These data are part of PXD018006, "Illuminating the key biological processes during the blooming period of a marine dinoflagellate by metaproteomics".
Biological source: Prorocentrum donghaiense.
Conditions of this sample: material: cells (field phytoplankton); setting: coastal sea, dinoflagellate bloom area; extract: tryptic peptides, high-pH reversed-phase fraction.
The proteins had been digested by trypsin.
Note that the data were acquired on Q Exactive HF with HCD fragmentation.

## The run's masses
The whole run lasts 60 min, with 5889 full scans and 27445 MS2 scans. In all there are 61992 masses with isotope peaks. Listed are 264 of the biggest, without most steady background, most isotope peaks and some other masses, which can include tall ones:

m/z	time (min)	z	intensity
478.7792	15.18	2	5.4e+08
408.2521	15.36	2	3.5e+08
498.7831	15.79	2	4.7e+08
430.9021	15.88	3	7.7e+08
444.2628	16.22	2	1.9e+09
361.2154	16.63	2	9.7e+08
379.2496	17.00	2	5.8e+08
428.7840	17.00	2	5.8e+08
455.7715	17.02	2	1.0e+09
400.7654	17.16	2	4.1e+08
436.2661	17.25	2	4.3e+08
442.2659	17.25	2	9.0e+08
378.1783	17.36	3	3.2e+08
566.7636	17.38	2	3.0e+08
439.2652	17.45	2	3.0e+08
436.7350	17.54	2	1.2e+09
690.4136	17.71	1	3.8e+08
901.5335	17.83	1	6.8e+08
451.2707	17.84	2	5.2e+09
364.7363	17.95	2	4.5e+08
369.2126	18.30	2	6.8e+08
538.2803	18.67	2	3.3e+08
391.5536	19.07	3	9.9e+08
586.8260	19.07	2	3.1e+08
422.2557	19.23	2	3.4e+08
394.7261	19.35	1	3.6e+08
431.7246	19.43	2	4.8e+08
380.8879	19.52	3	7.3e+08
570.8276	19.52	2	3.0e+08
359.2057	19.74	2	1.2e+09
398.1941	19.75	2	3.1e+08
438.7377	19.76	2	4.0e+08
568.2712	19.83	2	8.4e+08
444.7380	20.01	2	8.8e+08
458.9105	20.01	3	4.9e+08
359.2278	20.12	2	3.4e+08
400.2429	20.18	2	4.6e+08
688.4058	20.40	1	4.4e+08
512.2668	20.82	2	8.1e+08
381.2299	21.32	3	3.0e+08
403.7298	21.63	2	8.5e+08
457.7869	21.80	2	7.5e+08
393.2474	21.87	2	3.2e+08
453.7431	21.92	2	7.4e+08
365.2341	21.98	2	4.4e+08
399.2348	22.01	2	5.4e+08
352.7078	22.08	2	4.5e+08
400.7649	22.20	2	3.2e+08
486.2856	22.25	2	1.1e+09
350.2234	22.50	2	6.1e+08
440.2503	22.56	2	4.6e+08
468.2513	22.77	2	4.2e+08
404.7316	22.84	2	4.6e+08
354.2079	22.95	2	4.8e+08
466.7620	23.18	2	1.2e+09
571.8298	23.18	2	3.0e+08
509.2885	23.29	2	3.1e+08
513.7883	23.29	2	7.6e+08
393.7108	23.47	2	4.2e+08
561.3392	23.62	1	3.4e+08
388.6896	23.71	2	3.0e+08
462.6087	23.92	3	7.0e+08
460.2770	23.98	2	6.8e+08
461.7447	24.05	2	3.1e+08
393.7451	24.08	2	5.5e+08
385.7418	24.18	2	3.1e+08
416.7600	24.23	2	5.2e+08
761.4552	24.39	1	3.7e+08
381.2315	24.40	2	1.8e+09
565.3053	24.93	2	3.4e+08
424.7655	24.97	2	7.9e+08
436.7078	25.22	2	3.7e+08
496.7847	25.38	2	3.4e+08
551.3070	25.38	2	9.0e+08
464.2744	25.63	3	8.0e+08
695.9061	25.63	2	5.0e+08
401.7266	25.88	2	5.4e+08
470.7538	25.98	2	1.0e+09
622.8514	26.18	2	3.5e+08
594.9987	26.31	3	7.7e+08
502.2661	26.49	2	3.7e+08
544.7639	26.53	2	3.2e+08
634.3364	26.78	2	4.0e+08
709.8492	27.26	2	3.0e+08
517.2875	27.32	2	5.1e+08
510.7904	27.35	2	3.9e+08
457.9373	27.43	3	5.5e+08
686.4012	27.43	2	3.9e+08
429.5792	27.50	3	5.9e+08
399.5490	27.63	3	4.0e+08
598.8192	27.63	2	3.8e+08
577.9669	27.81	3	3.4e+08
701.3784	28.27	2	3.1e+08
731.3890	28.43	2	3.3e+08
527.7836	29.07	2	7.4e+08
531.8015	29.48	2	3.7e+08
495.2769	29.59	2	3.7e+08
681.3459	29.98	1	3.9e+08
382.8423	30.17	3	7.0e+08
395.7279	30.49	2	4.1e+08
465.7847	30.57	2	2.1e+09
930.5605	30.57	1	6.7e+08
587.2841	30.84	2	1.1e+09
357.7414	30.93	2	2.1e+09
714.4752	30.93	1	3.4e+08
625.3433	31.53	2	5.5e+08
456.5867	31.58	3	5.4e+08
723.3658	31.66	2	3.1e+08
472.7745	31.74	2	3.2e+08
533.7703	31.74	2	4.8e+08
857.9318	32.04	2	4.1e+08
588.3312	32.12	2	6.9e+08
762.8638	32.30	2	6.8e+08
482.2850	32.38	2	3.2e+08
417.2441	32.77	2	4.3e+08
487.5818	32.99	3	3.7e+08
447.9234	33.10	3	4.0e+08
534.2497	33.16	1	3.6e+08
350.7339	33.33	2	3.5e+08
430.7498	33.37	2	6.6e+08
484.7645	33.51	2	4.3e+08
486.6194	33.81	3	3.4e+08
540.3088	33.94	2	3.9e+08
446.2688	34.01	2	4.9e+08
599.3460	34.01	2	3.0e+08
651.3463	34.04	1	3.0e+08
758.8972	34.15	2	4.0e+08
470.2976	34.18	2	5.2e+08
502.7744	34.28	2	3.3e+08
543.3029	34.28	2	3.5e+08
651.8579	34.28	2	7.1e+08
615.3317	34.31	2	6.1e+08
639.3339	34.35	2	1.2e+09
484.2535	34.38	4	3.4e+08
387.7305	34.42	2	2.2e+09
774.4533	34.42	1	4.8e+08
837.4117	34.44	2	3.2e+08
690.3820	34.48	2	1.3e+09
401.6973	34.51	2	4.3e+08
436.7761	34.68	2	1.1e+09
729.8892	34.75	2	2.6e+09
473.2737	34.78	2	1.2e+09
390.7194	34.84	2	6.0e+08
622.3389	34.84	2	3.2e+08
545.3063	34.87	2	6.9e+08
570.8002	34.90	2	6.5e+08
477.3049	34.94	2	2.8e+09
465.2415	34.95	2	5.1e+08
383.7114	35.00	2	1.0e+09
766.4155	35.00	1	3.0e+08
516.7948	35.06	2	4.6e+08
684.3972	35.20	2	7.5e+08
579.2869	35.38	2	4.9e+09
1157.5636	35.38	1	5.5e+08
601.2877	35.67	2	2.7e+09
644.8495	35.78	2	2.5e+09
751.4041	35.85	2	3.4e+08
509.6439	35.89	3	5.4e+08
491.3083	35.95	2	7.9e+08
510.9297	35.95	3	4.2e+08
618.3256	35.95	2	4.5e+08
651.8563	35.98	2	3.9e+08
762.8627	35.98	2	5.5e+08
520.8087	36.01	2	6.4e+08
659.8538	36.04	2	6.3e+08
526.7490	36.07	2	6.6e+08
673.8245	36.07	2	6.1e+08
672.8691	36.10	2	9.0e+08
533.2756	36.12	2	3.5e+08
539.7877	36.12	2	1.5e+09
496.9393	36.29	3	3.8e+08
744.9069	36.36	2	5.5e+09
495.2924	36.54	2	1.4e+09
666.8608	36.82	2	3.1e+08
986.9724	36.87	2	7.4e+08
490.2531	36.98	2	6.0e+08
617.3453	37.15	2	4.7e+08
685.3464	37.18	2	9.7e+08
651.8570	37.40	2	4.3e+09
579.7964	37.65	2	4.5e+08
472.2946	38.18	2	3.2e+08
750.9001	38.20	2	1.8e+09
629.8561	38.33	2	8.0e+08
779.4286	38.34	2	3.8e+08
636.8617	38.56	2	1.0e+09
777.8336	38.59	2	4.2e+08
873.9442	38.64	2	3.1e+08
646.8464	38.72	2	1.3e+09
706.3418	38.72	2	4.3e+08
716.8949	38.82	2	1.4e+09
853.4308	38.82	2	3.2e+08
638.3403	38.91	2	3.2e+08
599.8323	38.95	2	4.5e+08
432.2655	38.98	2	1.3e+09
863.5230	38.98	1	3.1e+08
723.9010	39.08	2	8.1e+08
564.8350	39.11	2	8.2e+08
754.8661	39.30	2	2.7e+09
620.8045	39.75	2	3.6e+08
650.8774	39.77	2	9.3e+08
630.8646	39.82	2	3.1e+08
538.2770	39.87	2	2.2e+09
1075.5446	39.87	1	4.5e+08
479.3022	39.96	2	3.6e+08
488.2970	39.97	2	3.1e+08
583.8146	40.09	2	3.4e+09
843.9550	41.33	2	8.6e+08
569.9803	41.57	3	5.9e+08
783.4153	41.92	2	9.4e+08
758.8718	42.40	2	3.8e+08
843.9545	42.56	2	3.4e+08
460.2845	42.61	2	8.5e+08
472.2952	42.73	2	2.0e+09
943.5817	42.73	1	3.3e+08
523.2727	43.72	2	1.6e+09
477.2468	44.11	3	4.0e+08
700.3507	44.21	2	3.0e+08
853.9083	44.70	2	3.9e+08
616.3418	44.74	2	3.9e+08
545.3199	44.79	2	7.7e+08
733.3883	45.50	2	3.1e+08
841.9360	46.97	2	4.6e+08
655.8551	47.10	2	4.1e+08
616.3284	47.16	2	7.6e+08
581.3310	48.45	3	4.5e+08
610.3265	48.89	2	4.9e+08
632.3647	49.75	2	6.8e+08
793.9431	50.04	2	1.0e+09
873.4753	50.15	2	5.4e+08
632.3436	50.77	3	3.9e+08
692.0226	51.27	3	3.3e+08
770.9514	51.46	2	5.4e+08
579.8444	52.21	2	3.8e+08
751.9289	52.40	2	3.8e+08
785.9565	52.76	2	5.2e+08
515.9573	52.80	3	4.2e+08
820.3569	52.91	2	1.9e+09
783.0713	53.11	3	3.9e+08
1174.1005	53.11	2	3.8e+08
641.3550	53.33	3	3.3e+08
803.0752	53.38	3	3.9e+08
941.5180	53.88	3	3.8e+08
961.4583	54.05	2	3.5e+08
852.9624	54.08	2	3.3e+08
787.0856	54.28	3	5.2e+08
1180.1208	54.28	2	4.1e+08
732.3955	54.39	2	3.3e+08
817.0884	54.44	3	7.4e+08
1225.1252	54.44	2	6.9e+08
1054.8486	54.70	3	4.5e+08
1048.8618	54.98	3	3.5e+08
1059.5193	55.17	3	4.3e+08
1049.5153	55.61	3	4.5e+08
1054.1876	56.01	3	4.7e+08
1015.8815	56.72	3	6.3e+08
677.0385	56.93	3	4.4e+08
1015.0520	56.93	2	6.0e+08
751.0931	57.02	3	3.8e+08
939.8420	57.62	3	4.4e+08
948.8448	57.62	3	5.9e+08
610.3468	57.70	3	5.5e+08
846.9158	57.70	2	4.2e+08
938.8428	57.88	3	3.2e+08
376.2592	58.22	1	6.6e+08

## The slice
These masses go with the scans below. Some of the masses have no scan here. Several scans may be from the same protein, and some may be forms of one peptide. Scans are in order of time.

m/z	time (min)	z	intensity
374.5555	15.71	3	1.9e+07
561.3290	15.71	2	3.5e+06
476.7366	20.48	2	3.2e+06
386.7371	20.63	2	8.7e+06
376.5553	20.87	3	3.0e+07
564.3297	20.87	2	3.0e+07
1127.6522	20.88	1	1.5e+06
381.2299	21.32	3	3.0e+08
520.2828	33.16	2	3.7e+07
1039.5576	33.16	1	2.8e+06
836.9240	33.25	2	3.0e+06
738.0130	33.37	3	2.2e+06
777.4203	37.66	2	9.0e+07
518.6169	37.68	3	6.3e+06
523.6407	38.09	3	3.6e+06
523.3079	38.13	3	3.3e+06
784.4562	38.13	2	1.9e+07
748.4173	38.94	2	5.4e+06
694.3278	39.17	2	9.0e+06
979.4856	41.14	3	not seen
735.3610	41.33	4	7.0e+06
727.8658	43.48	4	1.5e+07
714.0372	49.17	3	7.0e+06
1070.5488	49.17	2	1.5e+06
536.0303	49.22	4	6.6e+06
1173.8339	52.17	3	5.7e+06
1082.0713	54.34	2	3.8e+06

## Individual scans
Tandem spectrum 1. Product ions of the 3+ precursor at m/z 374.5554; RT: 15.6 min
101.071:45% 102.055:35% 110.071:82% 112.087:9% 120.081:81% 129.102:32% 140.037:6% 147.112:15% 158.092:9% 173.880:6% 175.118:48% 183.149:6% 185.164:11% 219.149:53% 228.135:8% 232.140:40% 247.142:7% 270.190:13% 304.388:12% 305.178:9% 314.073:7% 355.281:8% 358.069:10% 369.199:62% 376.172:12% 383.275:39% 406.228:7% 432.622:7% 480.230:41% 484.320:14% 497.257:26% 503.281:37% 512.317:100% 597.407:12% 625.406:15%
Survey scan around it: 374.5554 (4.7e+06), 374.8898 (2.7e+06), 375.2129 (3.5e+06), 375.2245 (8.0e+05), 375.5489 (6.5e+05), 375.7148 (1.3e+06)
Fragment assignments:
101.071 → Q immonium
102.055 → E immonium
110.071 → H immonium
112.087 → R-NH3 immonium
158.092 → y1-NH3
175.118 → y1
232.140 → y2
270.190 → b2
355.281 → a3
369.199 → y3
383.275 → b3
480.230 → y4-NH3
484.320 → a4
497.257 → y4
512.317 → b4
597.407 → a5
625.406 → b5
Call: RIIEIQHGR (0.99)
From: Chlorophyll a-b binding protein, chloroplastic (PCOR1329_LOCUS74066, A0ABN9X781, Prorocentrum cordatum)

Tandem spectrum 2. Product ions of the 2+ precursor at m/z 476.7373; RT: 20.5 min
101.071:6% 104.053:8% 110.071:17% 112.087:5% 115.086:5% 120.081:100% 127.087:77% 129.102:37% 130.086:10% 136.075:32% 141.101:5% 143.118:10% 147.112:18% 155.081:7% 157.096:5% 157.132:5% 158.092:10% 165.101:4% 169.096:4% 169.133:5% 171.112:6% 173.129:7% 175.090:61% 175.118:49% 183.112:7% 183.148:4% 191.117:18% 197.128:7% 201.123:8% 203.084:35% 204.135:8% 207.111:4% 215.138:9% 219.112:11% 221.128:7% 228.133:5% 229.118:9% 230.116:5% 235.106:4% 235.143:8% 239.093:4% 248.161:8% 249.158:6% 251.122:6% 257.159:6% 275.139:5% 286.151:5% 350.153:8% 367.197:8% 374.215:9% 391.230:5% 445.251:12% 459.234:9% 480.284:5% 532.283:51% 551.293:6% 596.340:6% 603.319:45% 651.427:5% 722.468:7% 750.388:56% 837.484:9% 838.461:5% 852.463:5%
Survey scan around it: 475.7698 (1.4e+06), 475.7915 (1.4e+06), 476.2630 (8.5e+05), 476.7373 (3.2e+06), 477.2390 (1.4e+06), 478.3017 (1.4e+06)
Fragment assignments:
101.071 → Q immonium
104.053 → M immonium
112.087 → R-NH3 immonium
120.081 → F immonium
158.092 → y1-NH3
175.090 → a2
175.118 → y1
191.117 → internal FA-CO
203.084 → b2
219.112 → internal FA
286.151 → y2-NH3
350.153 → b3
374.215 → y3
445.251 → y4
532.283 → y5
603.319 → y6
750.388 → y7
Call: AMFASAAQR (0.99)
From: GHMP kinase N-terminal domain-containing protein (PCOR1329_LOCUS70982, A0ABN9WVP2, Prorocentrum cordatum)

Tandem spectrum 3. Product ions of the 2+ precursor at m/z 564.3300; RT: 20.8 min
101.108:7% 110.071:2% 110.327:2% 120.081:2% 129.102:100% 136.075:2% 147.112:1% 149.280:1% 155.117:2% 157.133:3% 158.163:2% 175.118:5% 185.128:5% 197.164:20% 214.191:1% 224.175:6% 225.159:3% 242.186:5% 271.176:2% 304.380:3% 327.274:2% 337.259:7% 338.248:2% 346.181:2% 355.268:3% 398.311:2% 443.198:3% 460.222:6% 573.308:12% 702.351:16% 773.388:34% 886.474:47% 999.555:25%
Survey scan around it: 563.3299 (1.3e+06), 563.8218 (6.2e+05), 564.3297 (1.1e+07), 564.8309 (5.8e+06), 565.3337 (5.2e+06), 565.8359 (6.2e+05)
Fragment assignments:
101.108 → a1
157.133 → internal LA-CO
175.118 → y1
185.128 → internal LA
214.191 → a2
224.175 → b2-H2O
225.159 → b2-NH3
242.186 → b2
327.274 → a3
337.259 → b3-H2O
346.181 → y3
355.268 → b3
443.198 → y4-NH3
460.222 → y4
573.308 → y5
702.351 → y6
773.388 → y7
886.474 → y8
999.555 → y9
Call: KLLAEINNGR (0.99)
From: Chlorophyll a-b binding protein, chloroplastic (PCOR1329_LOCUS74066, A0ABN9X781, Prorocentrum cordatum)

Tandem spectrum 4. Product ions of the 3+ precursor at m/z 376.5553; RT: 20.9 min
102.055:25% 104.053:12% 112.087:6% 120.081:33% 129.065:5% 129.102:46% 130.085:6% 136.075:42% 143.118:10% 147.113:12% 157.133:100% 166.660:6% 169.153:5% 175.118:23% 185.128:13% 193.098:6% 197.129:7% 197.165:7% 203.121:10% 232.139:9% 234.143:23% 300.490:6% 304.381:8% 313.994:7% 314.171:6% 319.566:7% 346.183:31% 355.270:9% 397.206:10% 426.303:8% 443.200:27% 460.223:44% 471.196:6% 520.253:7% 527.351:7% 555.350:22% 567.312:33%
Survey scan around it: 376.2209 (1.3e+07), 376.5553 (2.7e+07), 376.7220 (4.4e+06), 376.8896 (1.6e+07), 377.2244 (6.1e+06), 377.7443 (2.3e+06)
Same neutral mass as scan 3, in a different charge state and at about the same time. Shared peaks include scan 3's b3, y1, y3 and y4.
Fragment assignments:
102.055 → E immonium
112.087 → R-NH3 immonium
175.118 → y1
232.139 → y2
314.171 → internal LAE
346.183 → y3
355.270 → b3
426.303 → b4
443.200 → y4-NH3
460.223 → y4
527.351 → a5
555.350 → b5
Call: KLLAEINNGR (0.99)
From: Chlorophyll a-b binding protein, chloroplastic (PCOR1329_LOCUS74066, A0ABN9X781, Prorocentrum cordatum)

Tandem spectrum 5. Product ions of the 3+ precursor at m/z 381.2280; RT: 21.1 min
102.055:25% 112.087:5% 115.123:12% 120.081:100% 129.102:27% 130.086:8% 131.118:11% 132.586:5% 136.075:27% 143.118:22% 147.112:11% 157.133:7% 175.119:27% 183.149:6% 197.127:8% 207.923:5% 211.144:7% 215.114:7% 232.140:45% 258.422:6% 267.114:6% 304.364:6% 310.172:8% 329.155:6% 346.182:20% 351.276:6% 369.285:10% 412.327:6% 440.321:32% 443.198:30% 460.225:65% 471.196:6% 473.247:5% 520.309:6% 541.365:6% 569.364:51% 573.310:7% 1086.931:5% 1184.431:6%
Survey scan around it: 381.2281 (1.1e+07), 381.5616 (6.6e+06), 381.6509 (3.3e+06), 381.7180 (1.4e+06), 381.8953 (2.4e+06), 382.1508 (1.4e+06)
Relative to scan 3, the neutral mass is about 14.02 Da heavier. Recurring here: that scan's y1, y3, y4 and y5. Shifted by that mass: scan 3's b3 to 369.285.
Fragment assignments:
102.055 → E immonium
112.087 → R-NH3 immonium
115.123 → a1
175.119 → y1
215.114 → y2-NH3
232.140 → y2
329.155 → y3-NH3
346.182 → y3
351.276 → b3-H2O
369.285 → b3
412.327 → a4
440.321 → b4
443.198 → y4-NH3
460.225 → y4
569.364 → b5
573.310 → y5
Call: K(+14.02)LLAEINNGR (0.85); else other (0.15)
From: Chlorophyll a-b binding protein, chloroplastic (PCOR1329_LOCUS74066, A0ABN9X781, Prorocentrum cordatum)

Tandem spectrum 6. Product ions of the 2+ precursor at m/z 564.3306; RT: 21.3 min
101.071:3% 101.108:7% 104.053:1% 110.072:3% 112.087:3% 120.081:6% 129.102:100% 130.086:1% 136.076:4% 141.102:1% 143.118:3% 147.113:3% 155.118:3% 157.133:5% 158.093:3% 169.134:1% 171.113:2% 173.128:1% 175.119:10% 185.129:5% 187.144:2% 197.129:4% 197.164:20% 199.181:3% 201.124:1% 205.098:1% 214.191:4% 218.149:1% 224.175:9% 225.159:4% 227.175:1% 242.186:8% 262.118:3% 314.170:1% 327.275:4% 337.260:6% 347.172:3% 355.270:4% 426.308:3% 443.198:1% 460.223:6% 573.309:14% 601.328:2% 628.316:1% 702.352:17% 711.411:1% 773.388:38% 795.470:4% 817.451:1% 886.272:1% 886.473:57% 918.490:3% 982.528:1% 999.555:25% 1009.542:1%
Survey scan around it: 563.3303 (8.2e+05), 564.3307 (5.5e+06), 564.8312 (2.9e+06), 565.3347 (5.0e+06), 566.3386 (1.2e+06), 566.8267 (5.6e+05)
The same precursor as scan 3. Recurring here: scan 3's b3, y1, y4, y5, y6, y7, y8 and y9.
Fragment assignments:
101.108 → a1
112.087 → R-NH3 immonium
157.133 → internal LA-CO
158.093 → y1-NH3
175.119 → y1
185.129 → internal LA
199.181 → internal LL-CO
214.191 → a2
224.175 → b2-H2O
225.159 → b2-NH3
227.175 → internal LL
242.186 → b2
314.170 → internal LAE
327.275 → a3
337.260 → b3-H2O
355.270 → b3
426.308 → b4
443.198 → y4-NH3
460.223 → y4
573.309 → y5
702.352 → y6
773.388 → y7
886.473 → y8
982.528 → y9-NH3
999.555 → y9
Call: KLLAEINNGR (0.99)
From: Chlorophyll a-b binding protein, chloroplastic (PCOR1329_LOCUS74066, A0ABN9X781, Prorocentrum cordatum)

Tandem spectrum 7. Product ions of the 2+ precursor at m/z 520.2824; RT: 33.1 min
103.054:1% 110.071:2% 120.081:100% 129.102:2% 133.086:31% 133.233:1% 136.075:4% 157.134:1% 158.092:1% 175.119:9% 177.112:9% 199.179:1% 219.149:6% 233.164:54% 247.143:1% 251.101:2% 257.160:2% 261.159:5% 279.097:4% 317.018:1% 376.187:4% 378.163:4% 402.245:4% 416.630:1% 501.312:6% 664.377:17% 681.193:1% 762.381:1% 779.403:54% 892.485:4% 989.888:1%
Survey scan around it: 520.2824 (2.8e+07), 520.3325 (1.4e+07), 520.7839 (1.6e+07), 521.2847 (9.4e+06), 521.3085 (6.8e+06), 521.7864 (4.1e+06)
Fragment assignments:
120.081 → F immonium
136.075 → Y immonium
158.092 → y1-NH3
175.119 → y1
233.164 → a2
251.101 → internal DY-CO
257.160 → y2-NH3
261.159 → b2
279.097 → internal DY
376.187 → b3
378.163 → internal DYV
402.245 → y3
501.312 → y4
664.377 → y5
762.381 → y6-NH3
779.403 → y6
892.485 → y7
Call: FIDYVQVR (0.99)
From: DDRGK domain-containing protein 1 (PCOR1329_LOCUS22271, A0ABN9RNX9, Prorocentrum cordatum)

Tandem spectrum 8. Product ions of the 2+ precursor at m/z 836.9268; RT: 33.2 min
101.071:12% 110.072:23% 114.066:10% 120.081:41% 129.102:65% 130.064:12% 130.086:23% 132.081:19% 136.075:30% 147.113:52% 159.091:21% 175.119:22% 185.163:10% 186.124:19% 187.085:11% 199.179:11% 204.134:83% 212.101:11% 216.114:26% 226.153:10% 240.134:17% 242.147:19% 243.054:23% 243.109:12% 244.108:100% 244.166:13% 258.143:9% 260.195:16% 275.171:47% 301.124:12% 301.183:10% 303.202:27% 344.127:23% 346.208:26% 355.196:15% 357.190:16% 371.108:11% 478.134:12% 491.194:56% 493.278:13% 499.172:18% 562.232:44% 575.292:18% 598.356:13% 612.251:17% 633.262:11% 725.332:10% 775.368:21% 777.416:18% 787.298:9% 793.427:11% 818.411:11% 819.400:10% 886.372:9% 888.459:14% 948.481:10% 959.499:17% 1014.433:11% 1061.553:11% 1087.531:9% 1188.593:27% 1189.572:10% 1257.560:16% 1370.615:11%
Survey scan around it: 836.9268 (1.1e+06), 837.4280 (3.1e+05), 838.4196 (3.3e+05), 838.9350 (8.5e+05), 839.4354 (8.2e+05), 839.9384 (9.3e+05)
Fragment assignments:
101.071 → Q immonium
110.072 → H immonium
129.102 → y1-H2O
130.086 → y1-NH3
136.075 → Y immonium
147.113 → y1
159.091 → W immonium
216.114 → a2
244.108 → b2
258.143 → y2-NH3
275.171 → y2
357.190 → b3
575.292 → y4
775.368 → y6
888.459 → y7
959.499 → y8
1188.593 → y10
Call: GWLQTQAIAEHYQK (0.98)
From: Uncharacterized protein (PCOR1329_LOCUS64377, A0ABN9W615, Prorocentrum cordatum)

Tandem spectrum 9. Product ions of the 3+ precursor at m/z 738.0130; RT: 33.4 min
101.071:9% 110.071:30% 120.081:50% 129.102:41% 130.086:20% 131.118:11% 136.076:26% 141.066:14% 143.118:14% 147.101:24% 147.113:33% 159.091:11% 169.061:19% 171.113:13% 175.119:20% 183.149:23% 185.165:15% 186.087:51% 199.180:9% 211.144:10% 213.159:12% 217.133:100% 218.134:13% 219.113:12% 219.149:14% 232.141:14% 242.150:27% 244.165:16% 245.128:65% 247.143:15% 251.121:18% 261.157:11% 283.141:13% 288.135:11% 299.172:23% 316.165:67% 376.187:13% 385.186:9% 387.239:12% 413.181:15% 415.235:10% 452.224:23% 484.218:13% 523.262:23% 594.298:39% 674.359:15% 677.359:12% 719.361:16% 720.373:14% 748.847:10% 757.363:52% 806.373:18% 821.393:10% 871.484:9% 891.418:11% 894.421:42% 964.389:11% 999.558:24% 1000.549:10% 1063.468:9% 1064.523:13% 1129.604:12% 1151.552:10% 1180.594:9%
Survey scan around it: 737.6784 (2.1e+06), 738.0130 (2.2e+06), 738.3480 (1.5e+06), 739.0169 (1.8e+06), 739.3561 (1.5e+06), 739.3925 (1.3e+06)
Fragment assignments:
110.071 → H immonium
120.081 → F immonium
136.076 → Y immonium
169.061 → b2-NH3
175.119 → y1
186.087 → b2
232.141 → y2
283.141 → b3
316.165 → internal PFA
413.181 → b4-NH3
415.235 → internal PFAV
452.224 → y4
484.218 → b5-NH3
523.262 → y5
594.298 → y6
748.847 → y15++
757.363 → y7
891.418 → y18++
894.421 → y8
1064.523 → y10
1151.552 → y11
Call: ANPFAVDSSGNSGLHYAAGYGR with an M+1 precursor (0.99)
From: Uncharacterized protein (PCOR1329_LOCUS64377, A0ABN9W615, Prorocentrum cordatum)

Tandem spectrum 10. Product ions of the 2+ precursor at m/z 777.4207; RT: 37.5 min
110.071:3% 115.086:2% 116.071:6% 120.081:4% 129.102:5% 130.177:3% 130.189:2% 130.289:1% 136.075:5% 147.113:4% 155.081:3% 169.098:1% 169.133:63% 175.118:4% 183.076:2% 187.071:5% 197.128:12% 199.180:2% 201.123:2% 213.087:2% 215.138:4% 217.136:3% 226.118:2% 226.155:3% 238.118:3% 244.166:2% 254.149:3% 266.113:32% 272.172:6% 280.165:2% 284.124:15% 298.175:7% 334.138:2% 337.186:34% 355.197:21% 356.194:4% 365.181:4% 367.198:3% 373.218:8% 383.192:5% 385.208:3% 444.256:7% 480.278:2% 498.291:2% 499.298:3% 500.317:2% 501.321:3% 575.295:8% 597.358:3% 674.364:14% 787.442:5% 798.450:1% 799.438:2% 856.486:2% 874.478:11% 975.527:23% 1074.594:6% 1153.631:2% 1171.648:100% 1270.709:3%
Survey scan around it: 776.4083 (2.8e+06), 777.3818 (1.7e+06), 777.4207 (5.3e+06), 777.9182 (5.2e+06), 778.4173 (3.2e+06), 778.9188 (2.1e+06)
Fragment assignments:
155.081 → internal GP
169.098 → internal AP
169.133 → internal PV-CO
175.118 → y1
187.071 → b2
197.128 → internal PV
201.123 → internal VT
254.149 → internal GPV
266.113 → b3-H2O
280.165 → internal PVT-H2O
284.124 → b3
298.175 → internal PVT
355.197 → a4
356.194 → y3-NH3
365.181 → b4-H2O
373.218 → y3
383.192 → b4
385.208 → internal PVTS
444.256 → y4
498.291 → internal PVTSI
575.295 → y5
597.358 → internal PVTSIV
674.364 → y6
787.442 → y7
874.478 → y8
975.527 → y9
1074.594 → y10
1153.631 → y11-H2O
1171.648 → y11
1270.709 → y12
Call: EGPVPVTSIVMAPTR (0.99)
From: RNA helicase (PCOR1329_LOCUS48846, A0ABN9UKD5, Prorocentrum cordatum)

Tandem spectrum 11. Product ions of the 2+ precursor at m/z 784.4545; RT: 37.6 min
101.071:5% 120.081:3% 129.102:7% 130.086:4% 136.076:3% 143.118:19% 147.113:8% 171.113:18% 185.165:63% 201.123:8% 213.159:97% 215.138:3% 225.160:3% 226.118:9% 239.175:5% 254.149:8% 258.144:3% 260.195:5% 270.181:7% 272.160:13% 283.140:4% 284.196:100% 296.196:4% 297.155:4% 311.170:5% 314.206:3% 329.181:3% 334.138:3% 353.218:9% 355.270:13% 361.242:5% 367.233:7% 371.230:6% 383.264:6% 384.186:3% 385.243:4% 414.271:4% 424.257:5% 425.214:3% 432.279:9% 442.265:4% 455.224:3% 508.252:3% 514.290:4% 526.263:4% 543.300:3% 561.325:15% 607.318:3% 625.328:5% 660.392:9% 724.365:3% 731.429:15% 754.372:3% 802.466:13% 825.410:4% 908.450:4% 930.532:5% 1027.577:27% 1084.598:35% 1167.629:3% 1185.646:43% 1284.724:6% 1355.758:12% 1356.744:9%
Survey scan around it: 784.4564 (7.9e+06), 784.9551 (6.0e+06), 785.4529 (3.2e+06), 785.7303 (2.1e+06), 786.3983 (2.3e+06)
Fragment assignments:
101.071 → Q immonium
129.102 → y1-H2O
130.086 → y1-NH3
143.118 → internal VA-CO
147.113 → y1
171.113 → internal VA
185.165 → a2
201.123 → internal VT
213.159 → b2
215.138 → internal TL
226.118 → internal PQ
254.149 → internal AVT-H2O
258.144 → internal VTG
260.195 → y2
270.181 → internal VAV
272.160 → internal AVT
283.140 → internal GPQ
284.196 → b3
297.155 → internal PQA
329.181 → internal AVTG
355.270 → a4
361.242 → y3
371.230 → internal VAVT
383.264 → b4
384.186 → internal TGPQ
414.271 → y4-H2O
432.279 → y4
514.290 → y10++
561.325 → y5
660.392 → y6
731.429 → y7
802.466 → y8
930.532 → y9
1027.577 → y10
1084.598 → y11
1167.629 → y12-H2O
1185.646 → y12
1284.724 → y13
1355.758 → y14
Call: IVAVTGPQAAVEATLK (0.99)
From: Alanine--tRNA ligase (PCOR1329_LOCUS26152, A0ABN9S382, Prorocentrum cordatum)

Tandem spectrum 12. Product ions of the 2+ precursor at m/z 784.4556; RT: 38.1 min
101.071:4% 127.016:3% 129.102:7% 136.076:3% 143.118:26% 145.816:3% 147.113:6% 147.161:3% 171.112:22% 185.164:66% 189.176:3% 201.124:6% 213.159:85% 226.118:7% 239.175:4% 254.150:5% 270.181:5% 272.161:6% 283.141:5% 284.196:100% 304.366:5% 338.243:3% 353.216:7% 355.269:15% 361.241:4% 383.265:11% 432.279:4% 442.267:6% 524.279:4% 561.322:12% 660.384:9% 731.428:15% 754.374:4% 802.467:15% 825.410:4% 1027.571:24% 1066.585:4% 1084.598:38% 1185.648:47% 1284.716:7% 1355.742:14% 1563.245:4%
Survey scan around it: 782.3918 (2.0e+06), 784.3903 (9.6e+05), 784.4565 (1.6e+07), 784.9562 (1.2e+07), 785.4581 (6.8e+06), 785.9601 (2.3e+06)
Same precursor as scan 11. The peaks in common include scan 11's y6, y7, y8, y10, y11, y12, y13 and y14.
Fragment assignments:
101.071 → Q immonium
129.102 → y1-H2O
143.118 → internal VA-CO
147.113 → y1
171.112 → internal VA
185.164 → a2
201.124 → internal VT
213.159 → b2
226.118 → internal PQ
254.150 → internal AVT-H2O
270.181 → internal VAV
272.161 → internal AVT
283.141 → internal GPQ
284.196 → b3
355.269 → a4
361.241 → y3
383.265 → b4
432.279 → y4
561.322 → y5
660.384 → y6
731.428 → y7
802.467 → y8
1027.571 → y10
1066.585 → y11-H2O
1084.598 → y11
1185.648 → y12
1284.716 → y13
1355.742 → y14
Call: IVAVTGPQAAVEATLK (0.99)
From: Alanine--tRNA ligase (PCOR1329_LOCUS26152, A0ABN9S382, Prorocentrum cordatum)

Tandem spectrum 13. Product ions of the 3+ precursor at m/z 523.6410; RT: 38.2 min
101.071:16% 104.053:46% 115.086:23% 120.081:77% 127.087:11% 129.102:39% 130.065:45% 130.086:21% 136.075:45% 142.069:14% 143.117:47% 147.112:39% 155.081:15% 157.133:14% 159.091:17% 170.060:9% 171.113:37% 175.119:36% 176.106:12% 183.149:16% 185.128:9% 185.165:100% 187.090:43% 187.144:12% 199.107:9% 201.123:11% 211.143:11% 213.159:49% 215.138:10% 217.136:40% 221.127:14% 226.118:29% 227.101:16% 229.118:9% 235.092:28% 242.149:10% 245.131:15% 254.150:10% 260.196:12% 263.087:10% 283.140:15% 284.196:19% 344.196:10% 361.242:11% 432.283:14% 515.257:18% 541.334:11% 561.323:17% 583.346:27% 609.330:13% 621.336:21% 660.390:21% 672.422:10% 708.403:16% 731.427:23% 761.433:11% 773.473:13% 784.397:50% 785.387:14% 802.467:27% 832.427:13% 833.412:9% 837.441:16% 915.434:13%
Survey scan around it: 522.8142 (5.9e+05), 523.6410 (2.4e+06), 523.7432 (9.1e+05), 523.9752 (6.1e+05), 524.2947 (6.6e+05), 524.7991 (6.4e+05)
Fragment assignments:
101.071 → Q immonium
129.102 → y1-H2O
130.086 → y1-NH3
147.112 → y1
185.165 → a2
213.159 → b2
242.149 → internal AAV
260.196 → y2
283.140 → internal GPQ
284.196 → b3
361.242 → y3
432.283 → y4
541.334 → b6
561.323 → y5
660.390 → y6
731.427 → y7
802.467 → y8
Call: IVAVTGPQAAVEATLK with an M+1 precursor (0.99)
From: Alanine--tRNA ligase (PCOR1329_LOCUS26152, A0ABN9S382, Prorocentrum cordatum)

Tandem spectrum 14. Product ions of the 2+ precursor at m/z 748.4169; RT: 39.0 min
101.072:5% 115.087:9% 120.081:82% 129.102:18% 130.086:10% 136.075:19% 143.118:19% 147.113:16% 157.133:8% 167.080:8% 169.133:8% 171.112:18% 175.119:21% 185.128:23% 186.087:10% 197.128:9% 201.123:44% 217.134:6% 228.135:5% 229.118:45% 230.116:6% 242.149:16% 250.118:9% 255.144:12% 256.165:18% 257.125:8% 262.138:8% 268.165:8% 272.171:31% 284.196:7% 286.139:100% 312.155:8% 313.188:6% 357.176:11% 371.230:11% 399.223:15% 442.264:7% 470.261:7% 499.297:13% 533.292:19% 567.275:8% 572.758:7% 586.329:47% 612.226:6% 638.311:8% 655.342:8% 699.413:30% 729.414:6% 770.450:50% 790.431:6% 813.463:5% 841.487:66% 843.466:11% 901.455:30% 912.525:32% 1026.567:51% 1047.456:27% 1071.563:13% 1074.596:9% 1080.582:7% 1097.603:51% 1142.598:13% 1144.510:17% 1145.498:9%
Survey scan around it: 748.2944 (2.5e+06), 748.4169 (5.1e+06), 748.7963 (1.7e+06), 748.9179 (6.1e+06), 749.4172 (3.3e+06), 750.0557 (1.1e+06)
Fragment assignments:
101.072 → Q immonium
143.118 → internal LG-CO
157.133 → internal LA-CO
171.112 → internal LG
175.119 → y1
185.128 → internal LA
186.087 → internal AN
201.123 → a2
228.135 → internal VQ
229.118 → b2
242.149 → internal GLA
255.144 → y2-NH3
256.165 → internal AAL
257.125 → internal ANA
272.171 → y2
284.196 → internal LGL
286.139 → b3
371.230 → a4
399.223 → b4
442.264 → a5
470.261 → b5
499.297 → y4
567.275 → b6-NH3
586.329 → y5
638.311 → b7-NH3
655.342 → b7
699.413 → y6
770.450 → y7
841.487 → y8
912.525 → y9
1026.567 → y10
1080.582 → y11-NH3
1097.603 → y11
Call: DLGLANAAALSVQPR (0.99)
From: 3-hydroxyisobutyrate dehydrogenase (PCOR1329_LOCUS45047, A0ABN9U5K8, Prorocentrum cordatum)

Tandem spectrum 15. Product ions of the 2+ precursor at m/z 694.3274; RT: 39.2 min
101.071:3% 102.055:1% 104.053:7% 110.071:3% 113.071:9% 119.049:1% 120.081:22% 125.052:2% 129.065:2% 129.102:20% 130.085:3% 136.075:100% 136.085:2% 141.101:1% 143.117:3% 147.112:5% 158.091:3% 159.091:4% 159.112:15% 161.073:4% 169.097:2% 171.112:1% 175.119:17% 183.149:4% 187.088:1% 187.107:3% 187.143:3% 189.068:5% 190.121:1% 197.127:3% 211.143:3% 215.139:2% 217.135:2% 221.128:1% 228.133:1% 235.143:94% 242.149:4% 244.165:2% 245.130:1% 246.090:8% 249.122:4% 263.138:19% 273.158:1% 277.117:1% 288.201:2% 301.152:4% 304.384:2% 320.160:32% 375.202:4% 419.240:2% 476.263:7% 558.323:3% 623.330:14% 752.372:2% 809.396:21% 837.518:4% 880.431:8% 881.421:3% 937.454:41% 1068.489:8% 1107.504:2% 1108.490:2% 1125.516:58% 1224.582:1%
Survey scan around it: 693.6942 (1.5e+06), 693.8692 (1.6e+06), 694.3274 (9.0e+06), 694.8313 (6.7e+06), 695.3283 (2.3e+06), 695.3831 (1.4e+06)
Fragment assignments:
101.071 → internal GA-CO
102.055 → E immonium
104.053 → M immonium
120.081 → F immonium
129.065 → internal GA
136.075 → Y immonium
158.091 → y1-NH3
161.073 → internal GM-CO
175.119 → y1
189.068 → internal GM
235.143 → a2
245.130 → b2-H2O
246.090 → internal GMG
249.122 → internal EF-CO
263.138 → b2
277.117 → internal EF
288.201 → y2
320.160 → b3
419.240 → y3
476.263 → y4
623.330 → y5
752.372 → y6
809.396 → y7
880.431 → y8
937.454 → y9
1068.489 → y10
1107.504 → y11-H2O
1108.490 → y11-NH3
1125.516 → y11
1224.582 → y12
Call: YVGMGAGEFGMIR (0.99)
From: Uncharacterized protein (PCOR1329_LOCUS27129, A0ABN9SB99, Prorocentrum cordatum)

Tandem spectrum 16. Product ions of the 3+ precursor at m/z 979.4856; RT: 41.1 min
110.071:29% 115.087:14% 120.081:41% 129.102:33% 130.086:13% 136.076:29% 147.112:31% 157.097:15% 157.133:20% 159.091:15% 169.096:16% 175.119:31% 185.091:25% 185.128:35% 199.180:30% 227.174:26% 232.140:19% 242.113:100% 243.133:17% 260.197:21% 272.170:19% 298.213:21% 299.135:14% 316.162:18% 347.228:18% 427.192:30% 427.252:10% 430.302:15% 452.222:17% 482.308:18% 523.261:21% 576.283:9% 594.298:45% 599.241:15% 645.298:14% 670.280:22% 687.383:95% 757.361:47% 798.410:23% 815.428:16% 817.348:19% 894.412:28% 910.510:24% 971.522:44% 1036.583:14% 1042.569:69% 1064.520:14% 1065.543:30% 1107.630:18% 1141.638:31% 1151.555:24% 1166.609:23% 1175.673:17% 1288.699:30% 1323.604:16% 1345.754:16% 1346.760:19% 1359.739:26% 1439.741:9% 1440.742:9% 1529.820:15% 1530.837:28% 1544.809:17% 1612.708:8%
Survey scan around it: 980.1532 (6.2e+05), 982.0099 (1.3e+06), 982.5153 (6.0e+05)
Fragment assignments:
110.071 → H immonium
120.081 → F immonium
136.076 → Y immonium
175.119 → y1
199.180 → a2
227.174 → b2
232.140 → y2
316.162 → internal PFA
452.222 → y4
523.261 → y5
576.283 → y11++
594.298 → y6
757.361 → y7
798.410 → b15-H2O++
894.412 → y8
910.510 → b8
1064.520 → y10
1151.555 → y11
1323.604 → y13
1439.741 → b13
1440.742 → b13 isotope
1612.708 → y16
Call: LLLDNRANPFAVDSSGN(+0.98)SGLHYAAGYGR (0.80); else LLLDNRANPFAVDSSGNSGLHYAAGYGR with an M+1 precursor (0.05)
Either deamidation, or the instrument picked a heavier isotope.
From: Uncharacterized protein (PCOR1329_LOCUS64377, A0ABN9W615, Prorocentrum cordatum)

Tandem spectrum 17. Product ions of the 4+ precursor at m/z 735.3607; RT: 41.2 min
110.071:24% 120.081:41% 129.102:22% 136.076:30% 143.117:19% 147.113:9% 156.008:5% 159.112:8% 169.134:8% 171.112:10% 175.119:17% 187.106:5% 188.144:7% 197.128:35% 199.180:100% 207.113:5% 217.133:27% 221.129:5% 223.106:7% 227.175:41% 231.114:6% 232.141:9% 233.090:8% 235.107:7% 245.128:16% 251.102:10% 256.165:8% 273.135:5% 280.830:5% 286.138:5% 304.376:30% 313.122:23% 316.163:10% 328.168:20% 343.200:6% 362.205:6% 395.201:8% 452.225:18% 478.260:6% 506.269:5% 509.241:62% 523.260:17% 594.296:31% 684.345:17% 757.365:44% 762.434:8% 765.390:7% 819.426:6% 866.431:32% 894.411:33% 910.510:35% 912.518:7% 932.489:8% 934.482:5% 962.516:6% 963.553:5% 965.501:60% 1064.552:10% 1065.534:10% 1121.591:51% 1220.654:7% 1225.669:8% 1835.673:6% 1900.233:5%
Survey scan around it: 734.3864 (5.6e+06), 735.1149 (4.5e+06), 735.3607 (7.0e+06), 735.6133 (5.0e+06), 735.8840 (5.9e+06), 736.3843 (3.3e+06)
Fragment assignments:
110.071 → H immonium
120.081 → F immonium
136.076 → Y immonium
143.117 → internal AV-CO
171.112 → internal AV
175.119 → y1
199.180 → a2
207.113 → internal YA-CO
217.133 → internal PF-CO
227.175 → b2
232.141 → y2
235.107 → internal YA
245.128 → internal PF
286.138 → internal AVD
316.163 → internal PFA
395.201 → y3
452.225 → y4
523.260 → y5
594.296 → y6
757.365 → y7
894.411 → y8
910.510 → b8
1225.669 → b11
Call: LLLDNRANPFAVDSSGN(+0.98)SGLHYAAGYGR with an M+2 precursor (0.75); else LLLDNRANPFAVDSSGNSGLHYAAGYGR with an M+3 precursor (0.10)
Either deamidation, or the instrument picked a heavier isotope.
From: Uncharacterized protein (PCOR1329_LOCUS64377, A0ABN9W615, Prorocentrum cordatum)

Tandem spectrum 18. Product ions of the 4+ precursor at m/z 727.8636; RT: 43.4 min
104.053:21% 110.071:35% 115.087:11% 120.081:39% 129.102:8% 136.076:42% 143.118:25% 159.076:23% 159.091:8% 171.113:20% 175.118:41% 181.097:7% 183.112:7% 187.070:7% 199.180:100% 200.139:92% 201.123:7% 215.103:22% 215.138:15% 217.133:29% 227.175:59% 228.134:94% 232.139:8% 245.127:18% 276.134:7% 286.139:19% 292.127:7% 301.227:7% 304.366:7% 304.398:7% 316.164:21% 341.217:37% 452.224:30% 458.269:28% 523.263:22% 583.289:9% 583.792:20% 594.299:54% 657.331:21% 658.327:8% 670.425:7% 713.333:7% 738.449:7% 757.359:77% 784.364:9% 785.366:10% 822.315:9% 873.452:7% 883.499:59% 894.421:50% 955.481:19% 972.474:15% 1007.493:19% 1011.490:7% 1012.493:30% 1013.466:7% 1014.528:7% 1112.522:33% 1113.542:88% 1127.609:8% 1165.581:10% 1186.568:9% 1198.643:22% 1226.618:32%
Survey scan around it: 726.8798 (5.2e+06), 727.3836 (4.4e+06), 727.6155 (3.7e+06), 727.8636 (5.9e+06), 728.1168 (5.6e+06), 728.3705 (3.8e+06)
Fragment assignments:
110.071 → H immonium
120.081 → F immonium
136.076 → Y immonium
143.118 → internal AV-CO
171.113 → internal AV
175.118 → y1
199.180 → a2
215.103 → internal VD
217.133 → internal PF-CO
227.175 → b2
232.139 → y2
245.127 → internal PF
286.139 → internal AVD
292.127 → internal AGY
316.164 → internal PFA
452.224 → y4
523.263 → y5
594.299 → y6
757.359 → y7
883.499 → b8
894.421 → y8
1007.493 → y9
1013.466 → y20++
1127.609 → b10
1198.643 → b11
Call: LLLDSRANPFAVDSSGNSGLHYAAGYGR (0.90)
From: a variant or close relative of Uncharacterized protein (PCOR1329_LOCUS64377, A0ABN9W615, Prorocentrum cordatum)

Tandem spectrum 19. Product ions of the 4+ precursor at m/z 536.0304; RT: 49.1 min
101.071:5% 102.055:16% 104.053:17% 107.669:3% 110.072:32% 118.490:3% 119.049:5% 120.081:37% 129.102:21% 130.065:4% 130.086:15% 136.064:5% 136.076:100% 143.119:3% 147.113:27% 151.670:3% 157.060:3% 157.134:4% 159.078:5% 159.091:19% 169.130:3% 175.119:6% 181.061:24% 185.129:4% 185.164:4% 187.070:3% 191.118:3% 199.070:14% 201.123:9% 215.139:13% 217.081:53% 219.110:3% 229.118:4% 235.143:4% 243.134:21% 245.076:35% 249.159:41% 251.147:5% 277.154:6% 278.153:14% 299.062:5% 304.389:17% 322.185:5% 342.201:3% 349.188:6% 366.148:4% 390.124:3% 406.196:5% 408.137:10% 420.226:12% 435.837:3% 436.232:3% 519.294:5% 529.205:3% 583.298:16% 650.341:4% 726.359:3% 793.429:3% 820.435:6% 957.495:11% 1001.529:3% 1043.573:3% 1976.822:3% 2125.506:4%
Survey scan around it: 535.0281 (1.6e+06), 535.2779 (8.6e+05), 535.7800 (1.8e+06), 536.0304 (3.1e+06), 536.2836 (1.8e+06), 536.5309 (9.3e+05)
Fragment assignments:
102.055 → E immonium
104.053 → M immonium
110.072 → H immonium
129.102 → y1-H2O
130.086 → y1-NH3
136.076 → Y immonium
147.113 → y1
157.134 → internal LA-CO
185.129 → internal LA
201.123 → internal EV-CO
215.139 → internal LE-CO
217.081 → a2
229.118 → internal EV
243.134 → internal LE
245.076 → b2
249.159 → internal YL-CO
251.147 → internal LH
277.154 → internal YL
278.153 → y2
322.185 → internal ALH
342.201 → internal LEV
349.188 → y3
390.124 → b3-H2O
406.196 → internal EYL
408.137 → b3
420.226 → y4
519.294 → y5
583.298 → b10-H2O++
650.341 → y6
820.435 → y8
957.495 → y9
Call: DEYLEVLALHHAVMVAAMK with an M+1 precursor (0.99)
From: Uncharacterized protein (PCOR1329_LOCUS22864, A0ABN9RUR7, Prorocentrum cordatum)

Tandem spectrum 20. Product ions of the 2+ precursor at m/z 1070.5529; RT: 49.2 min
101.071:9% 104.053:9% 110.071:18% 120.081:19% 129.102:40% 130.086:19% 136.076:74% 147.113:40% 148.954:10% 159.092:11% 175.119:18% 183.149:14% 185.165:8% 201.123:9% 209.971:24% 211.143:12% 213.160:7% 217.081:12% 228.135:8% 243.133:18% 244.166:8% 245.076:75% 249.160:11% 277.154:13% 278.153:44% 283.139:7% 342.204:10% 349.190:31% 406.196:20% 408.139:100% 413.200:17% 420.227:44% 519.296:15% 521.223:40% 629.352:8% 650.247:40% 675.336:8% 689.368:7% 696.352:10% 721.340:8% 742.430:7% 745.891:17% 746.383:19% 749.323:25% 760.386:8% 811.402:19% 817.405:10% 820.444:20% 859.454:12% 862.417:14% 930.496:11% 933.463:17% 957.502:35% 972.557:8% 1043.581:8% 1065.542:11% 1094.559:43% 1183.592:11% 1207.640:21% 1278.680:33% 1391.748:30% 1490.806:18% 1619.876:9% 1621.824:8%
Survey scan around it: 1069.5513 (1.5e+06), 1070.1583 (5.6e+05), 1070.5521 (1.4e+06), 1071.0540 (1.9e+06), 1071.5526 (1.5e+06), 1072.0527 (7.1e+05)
Fragment assignments:
104.053 → M immonium
110.071 → H immonium
129.102 → y1-H2O
130.086 → y1-NH3
136.076 → Y immonium
147.113 → y1
185.165 → internal VL-CO
213.160 → internal VL
217.081 → a2
243.133 → internal LE
245.076 → b2
249.160 → internal YL-CO
277.154 → internal YL
278.153 → y2
342.204 → internal LEV
349.190 → y3
406.196 → internal EYL
408.139 → b3
420.227 → y4
519.296 → y5
521.223 → b4
696.352 → b12++
745.891 → b13++
811.402 → b14++
820.444 → y8
862.417 → b7
933.463 → b8
957.502 → y9
1094.559 → y10
1183.592 → b10
1207.640 → y11
1278.680 → y12
1391.748 → y13
1619.876 → y15
Call: DEYLEVLALHHAVMVAAMK (0.99)
From: Uncharacterized protein (PCOR1329_LOCUS22864, A0ABN9RUR7, Prorocentrum cordatum)

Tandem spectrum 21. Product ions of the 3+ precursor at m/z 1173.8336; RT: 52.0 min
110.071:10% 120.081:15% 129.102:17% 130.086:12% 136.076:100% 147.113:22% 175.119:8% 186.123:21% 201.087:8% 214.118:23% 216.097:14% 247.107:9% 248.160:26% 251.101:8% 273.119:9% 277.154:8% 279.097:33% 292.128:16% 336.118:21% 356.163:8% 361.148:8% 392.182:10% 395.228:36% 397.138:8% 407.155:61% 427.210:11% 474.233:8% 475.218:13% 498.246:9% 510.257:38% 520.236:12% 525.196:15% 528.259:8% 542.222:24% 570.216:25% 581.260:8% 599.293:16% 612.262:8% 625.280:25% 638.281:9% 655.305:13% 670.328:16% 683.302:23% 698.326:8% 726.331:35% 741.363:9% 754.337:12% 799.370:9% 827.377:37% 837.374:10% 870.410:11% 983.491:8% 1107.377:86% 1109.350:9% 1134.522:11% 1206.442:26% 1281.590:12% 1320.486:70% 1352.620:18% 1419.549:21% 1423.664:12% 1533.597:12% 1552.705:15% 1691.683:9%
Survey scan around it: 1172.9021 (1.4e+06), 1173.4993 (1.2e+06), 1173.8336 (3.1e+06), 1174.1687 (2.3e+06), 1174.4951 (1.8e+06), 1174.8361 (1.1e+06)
Fragment assignments: none made
Call: no peptide assigned

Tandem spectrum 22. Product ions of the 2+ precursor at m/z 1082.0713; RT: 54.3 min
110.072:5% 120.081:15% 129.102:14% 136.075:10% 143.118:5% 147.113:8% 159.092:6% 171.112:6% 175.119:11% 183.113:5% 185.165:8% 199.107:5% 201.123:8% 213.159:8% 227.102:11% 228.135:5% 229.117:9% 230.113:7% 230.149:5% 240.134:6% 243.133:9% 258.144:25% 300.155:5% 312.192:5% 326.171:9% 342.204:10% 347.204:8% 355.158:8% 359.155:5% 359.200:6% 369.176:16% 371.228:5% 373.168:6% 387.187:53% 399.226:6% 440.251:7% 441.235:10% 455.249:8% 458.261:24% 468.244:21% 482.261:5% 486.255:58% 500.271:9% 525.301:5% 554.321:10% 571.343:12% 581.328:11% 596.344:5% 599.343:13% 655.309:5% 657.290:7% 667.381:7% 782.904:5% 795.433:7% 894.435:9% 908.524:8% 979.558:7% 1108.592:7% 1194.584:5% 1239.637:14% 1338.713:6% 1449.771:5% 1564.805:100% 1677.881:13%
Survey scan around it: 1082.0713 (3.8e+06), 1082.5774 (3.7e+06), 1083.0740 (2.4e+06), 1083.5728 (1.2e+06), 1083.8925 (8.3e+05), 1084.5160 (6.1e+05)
Fragment assignments:
129.102 → y1-H2O
136.075 → Y immonium
143.118 → internal GI-CO
147.113 → y1
171.112 → internal GI
185.165 → internal VL-CO
199.107 → internal PE-CO
201.123 → internal EV-CO
213.159 → internal VL
227.102 → internal PE
229.117 → internal EV
230.149 → a3
240.134 → b3-H2O
243.133 → internal IE
258.144 → b3
300.155 → internal GIE
326.171 → internal PEV
342.204 → internal IEV
369.176 → b4-H2O
387.187 → b4
399.226 → internal GIEV
458.261 → a5
468.244 → b5-H2O
486.255 → b5
571.343 → a6
581.328 → b6-H2O
599.343 → b6
782.904 → y14++
1239.637 → y11
1338.713 → y12
1564.805 → y14
1677.881 → y15
Call: SGIEVLPEVM(+15.99)E(+14.02)ALQAAGYKK (0.20); else SGIEVLPEVM(+15.99)EALQAAGYK(+14.02)K (0.15); else other (0.65)
Positional isomers that this scan does not fully resolve.
From: Uncharacterized protein (PCOR1329_LOCUS51021, A0ABN9URZ7, Prorocentrum cordatum), if the peptide is right

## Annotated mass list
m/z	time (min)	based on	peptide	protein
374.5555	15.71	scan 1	RIIEIQHGR	Chlorophyll a-b binding protein, chloroplastic (A0ABN9X781)
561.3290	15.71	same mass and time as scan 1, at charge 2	RIIEIQHGR	Chlorophyll a-b binding protein, chloroplastic (A0ABN9X781)
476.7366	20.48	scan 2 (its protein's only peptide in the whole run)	AMFASAAQR	GHMP kinase N-terminal domain-containing protein (A0ABN9WVP2) (rests on one peptide)
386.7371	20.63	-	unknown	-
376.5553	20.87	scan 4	KLLAEINNGR	Chlorophyll a-b binding protein, chloroplastic (A0ABN9X781)
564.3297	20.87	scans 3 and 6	KLLAEINNGR	Chlorophyll a-b binding protein, chloroplastic (A0ABN9X781)
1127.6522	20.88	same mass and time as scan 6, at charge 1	KLLAEINNGR	Chlorophyll a-b binding protein, chloroplastic (A0ABN9X781)
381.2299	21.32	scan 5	K(+14.02)LLAEINNGR	Chlorophyll a-b binding protein, chloroplastic (A0ABN9X781)
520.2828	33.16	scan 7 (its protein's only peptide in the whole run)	FIDYVQVR	DDRGK domain-containing protein 1 (A0ABN9RNX9) (rests on one peptide)
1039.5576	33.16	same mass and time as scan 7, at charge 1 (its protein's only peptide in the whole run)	FIDYVQVR	DDRGK domain-containing protein 1 (A0ABN9RNX9) (rests on one peptide)
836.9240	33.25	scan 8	GWLQTQAIAEHYQK	Uncharacterized protein (A0ABN9W615)
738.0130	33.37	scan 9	ANPFAVDSSGNSGLHYAAGYGR with an M+1 precursor	Uncharacterized protein (A0ABN9W615)
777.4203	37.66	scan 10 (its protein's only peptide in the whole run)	EGPVPVTSIVMAPTR	RNA helicase (A0ABN9UKD5) (rests on one peptide)
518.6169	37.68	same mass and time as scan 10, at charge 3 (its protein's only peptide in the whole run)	EGPVPVTSIVMAPTR	RNA helicase (A0ABN9UKD5) (rests on one peptide)
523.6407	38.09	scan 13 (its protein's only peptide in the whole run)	IVAVTGPQAAVEATLK with an M+1 precursor	Alanine--tRNA ligase (A0ABN9S382) (rests on one peptide)
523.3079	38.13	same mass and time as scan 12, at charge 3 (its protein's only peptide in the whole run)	IVAVTGPQAAVEATLK	Alanine--tRNA ligase (A0ABN9S382) (rests on one peptide)
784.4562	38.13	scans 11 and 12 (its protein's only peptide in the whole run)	IVAVTGPQAAVEATLK	Alanine--tRNA ligase (A0ABN9S382) (rests on one peptide)
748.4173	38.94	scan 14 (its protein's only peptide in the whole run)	DLGLANAAALSVQPR	3-hydroxyisobutyrate dehydrogenase (A0ABN9U5K8) (rests on one peptide)
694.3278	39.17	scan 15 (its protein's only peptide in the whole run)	YVGMGAGEFGMIR	Uncharacterized protein (A0ABN9SB99) (rests on one peptide)
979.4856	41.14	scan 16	LLLDNRANPFAVDSSGN(+0.98)SGLHYAAGYGR (uncertain)	Uncharacterized protein (A0ABN9W615)
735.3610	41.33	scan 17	LLLDNRANPFAVDSSGN(+0.98)SGLHYAAGYGR with an M+2 precursor (uncertain)	Uncharacterized protein (A0ABN9W615)
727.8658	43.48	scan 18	LLLDSRANPFAVDSSGNSGLHYAAGYGR	a variant or close relative of Uncharacterized protein (A0ABN9W615)
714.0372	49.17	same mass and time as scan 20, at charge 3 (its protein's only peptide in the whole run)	DEYLEVLALHHAVMVAAMK	Uncharacterized protein (A0ABN9RUR7) (rests on one peptide)
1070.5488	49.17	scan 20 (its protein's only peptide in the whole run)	DEYLEVLALHHAVMVAAMK	Uncharacterized protein (A0ABN9RUR7) (rests on one peptide)
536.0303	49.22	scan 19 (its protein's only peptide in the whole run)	DEYLEVLALHHAVMVAAMK with an M+1 precursor	Uncharacterized protein (A0ABN9RUR7) (rests on one peptide)
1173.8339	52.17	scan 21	unknown	-
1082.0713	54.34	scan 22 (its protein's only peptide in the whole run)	SGIEVLPEVM(+15.99)E(+14.02)ALQAAGYKK (only a guess)	Uncharacterized protein (A0ABN9URZ7), if the peptide is right (rests on one peptide)

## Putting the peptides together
- Scans 1, 3, 4, 5 and 6: 2 peptides of Chlorophyll a-b binding protein, chloroplastic (PCOR1329_LOCUS74066, A0ABN9X781, Prorocentrum cordatum). These scans cover residues 199-207 and 303-312 of its 835 residues.
- Scans 8, 9, 16, 17 and 18: 4 peptides of Uncharacterized protein (PCOR1329_LOCUS64377, A0ABN9W615, Prorocentrum cordatum) or of its close relatives.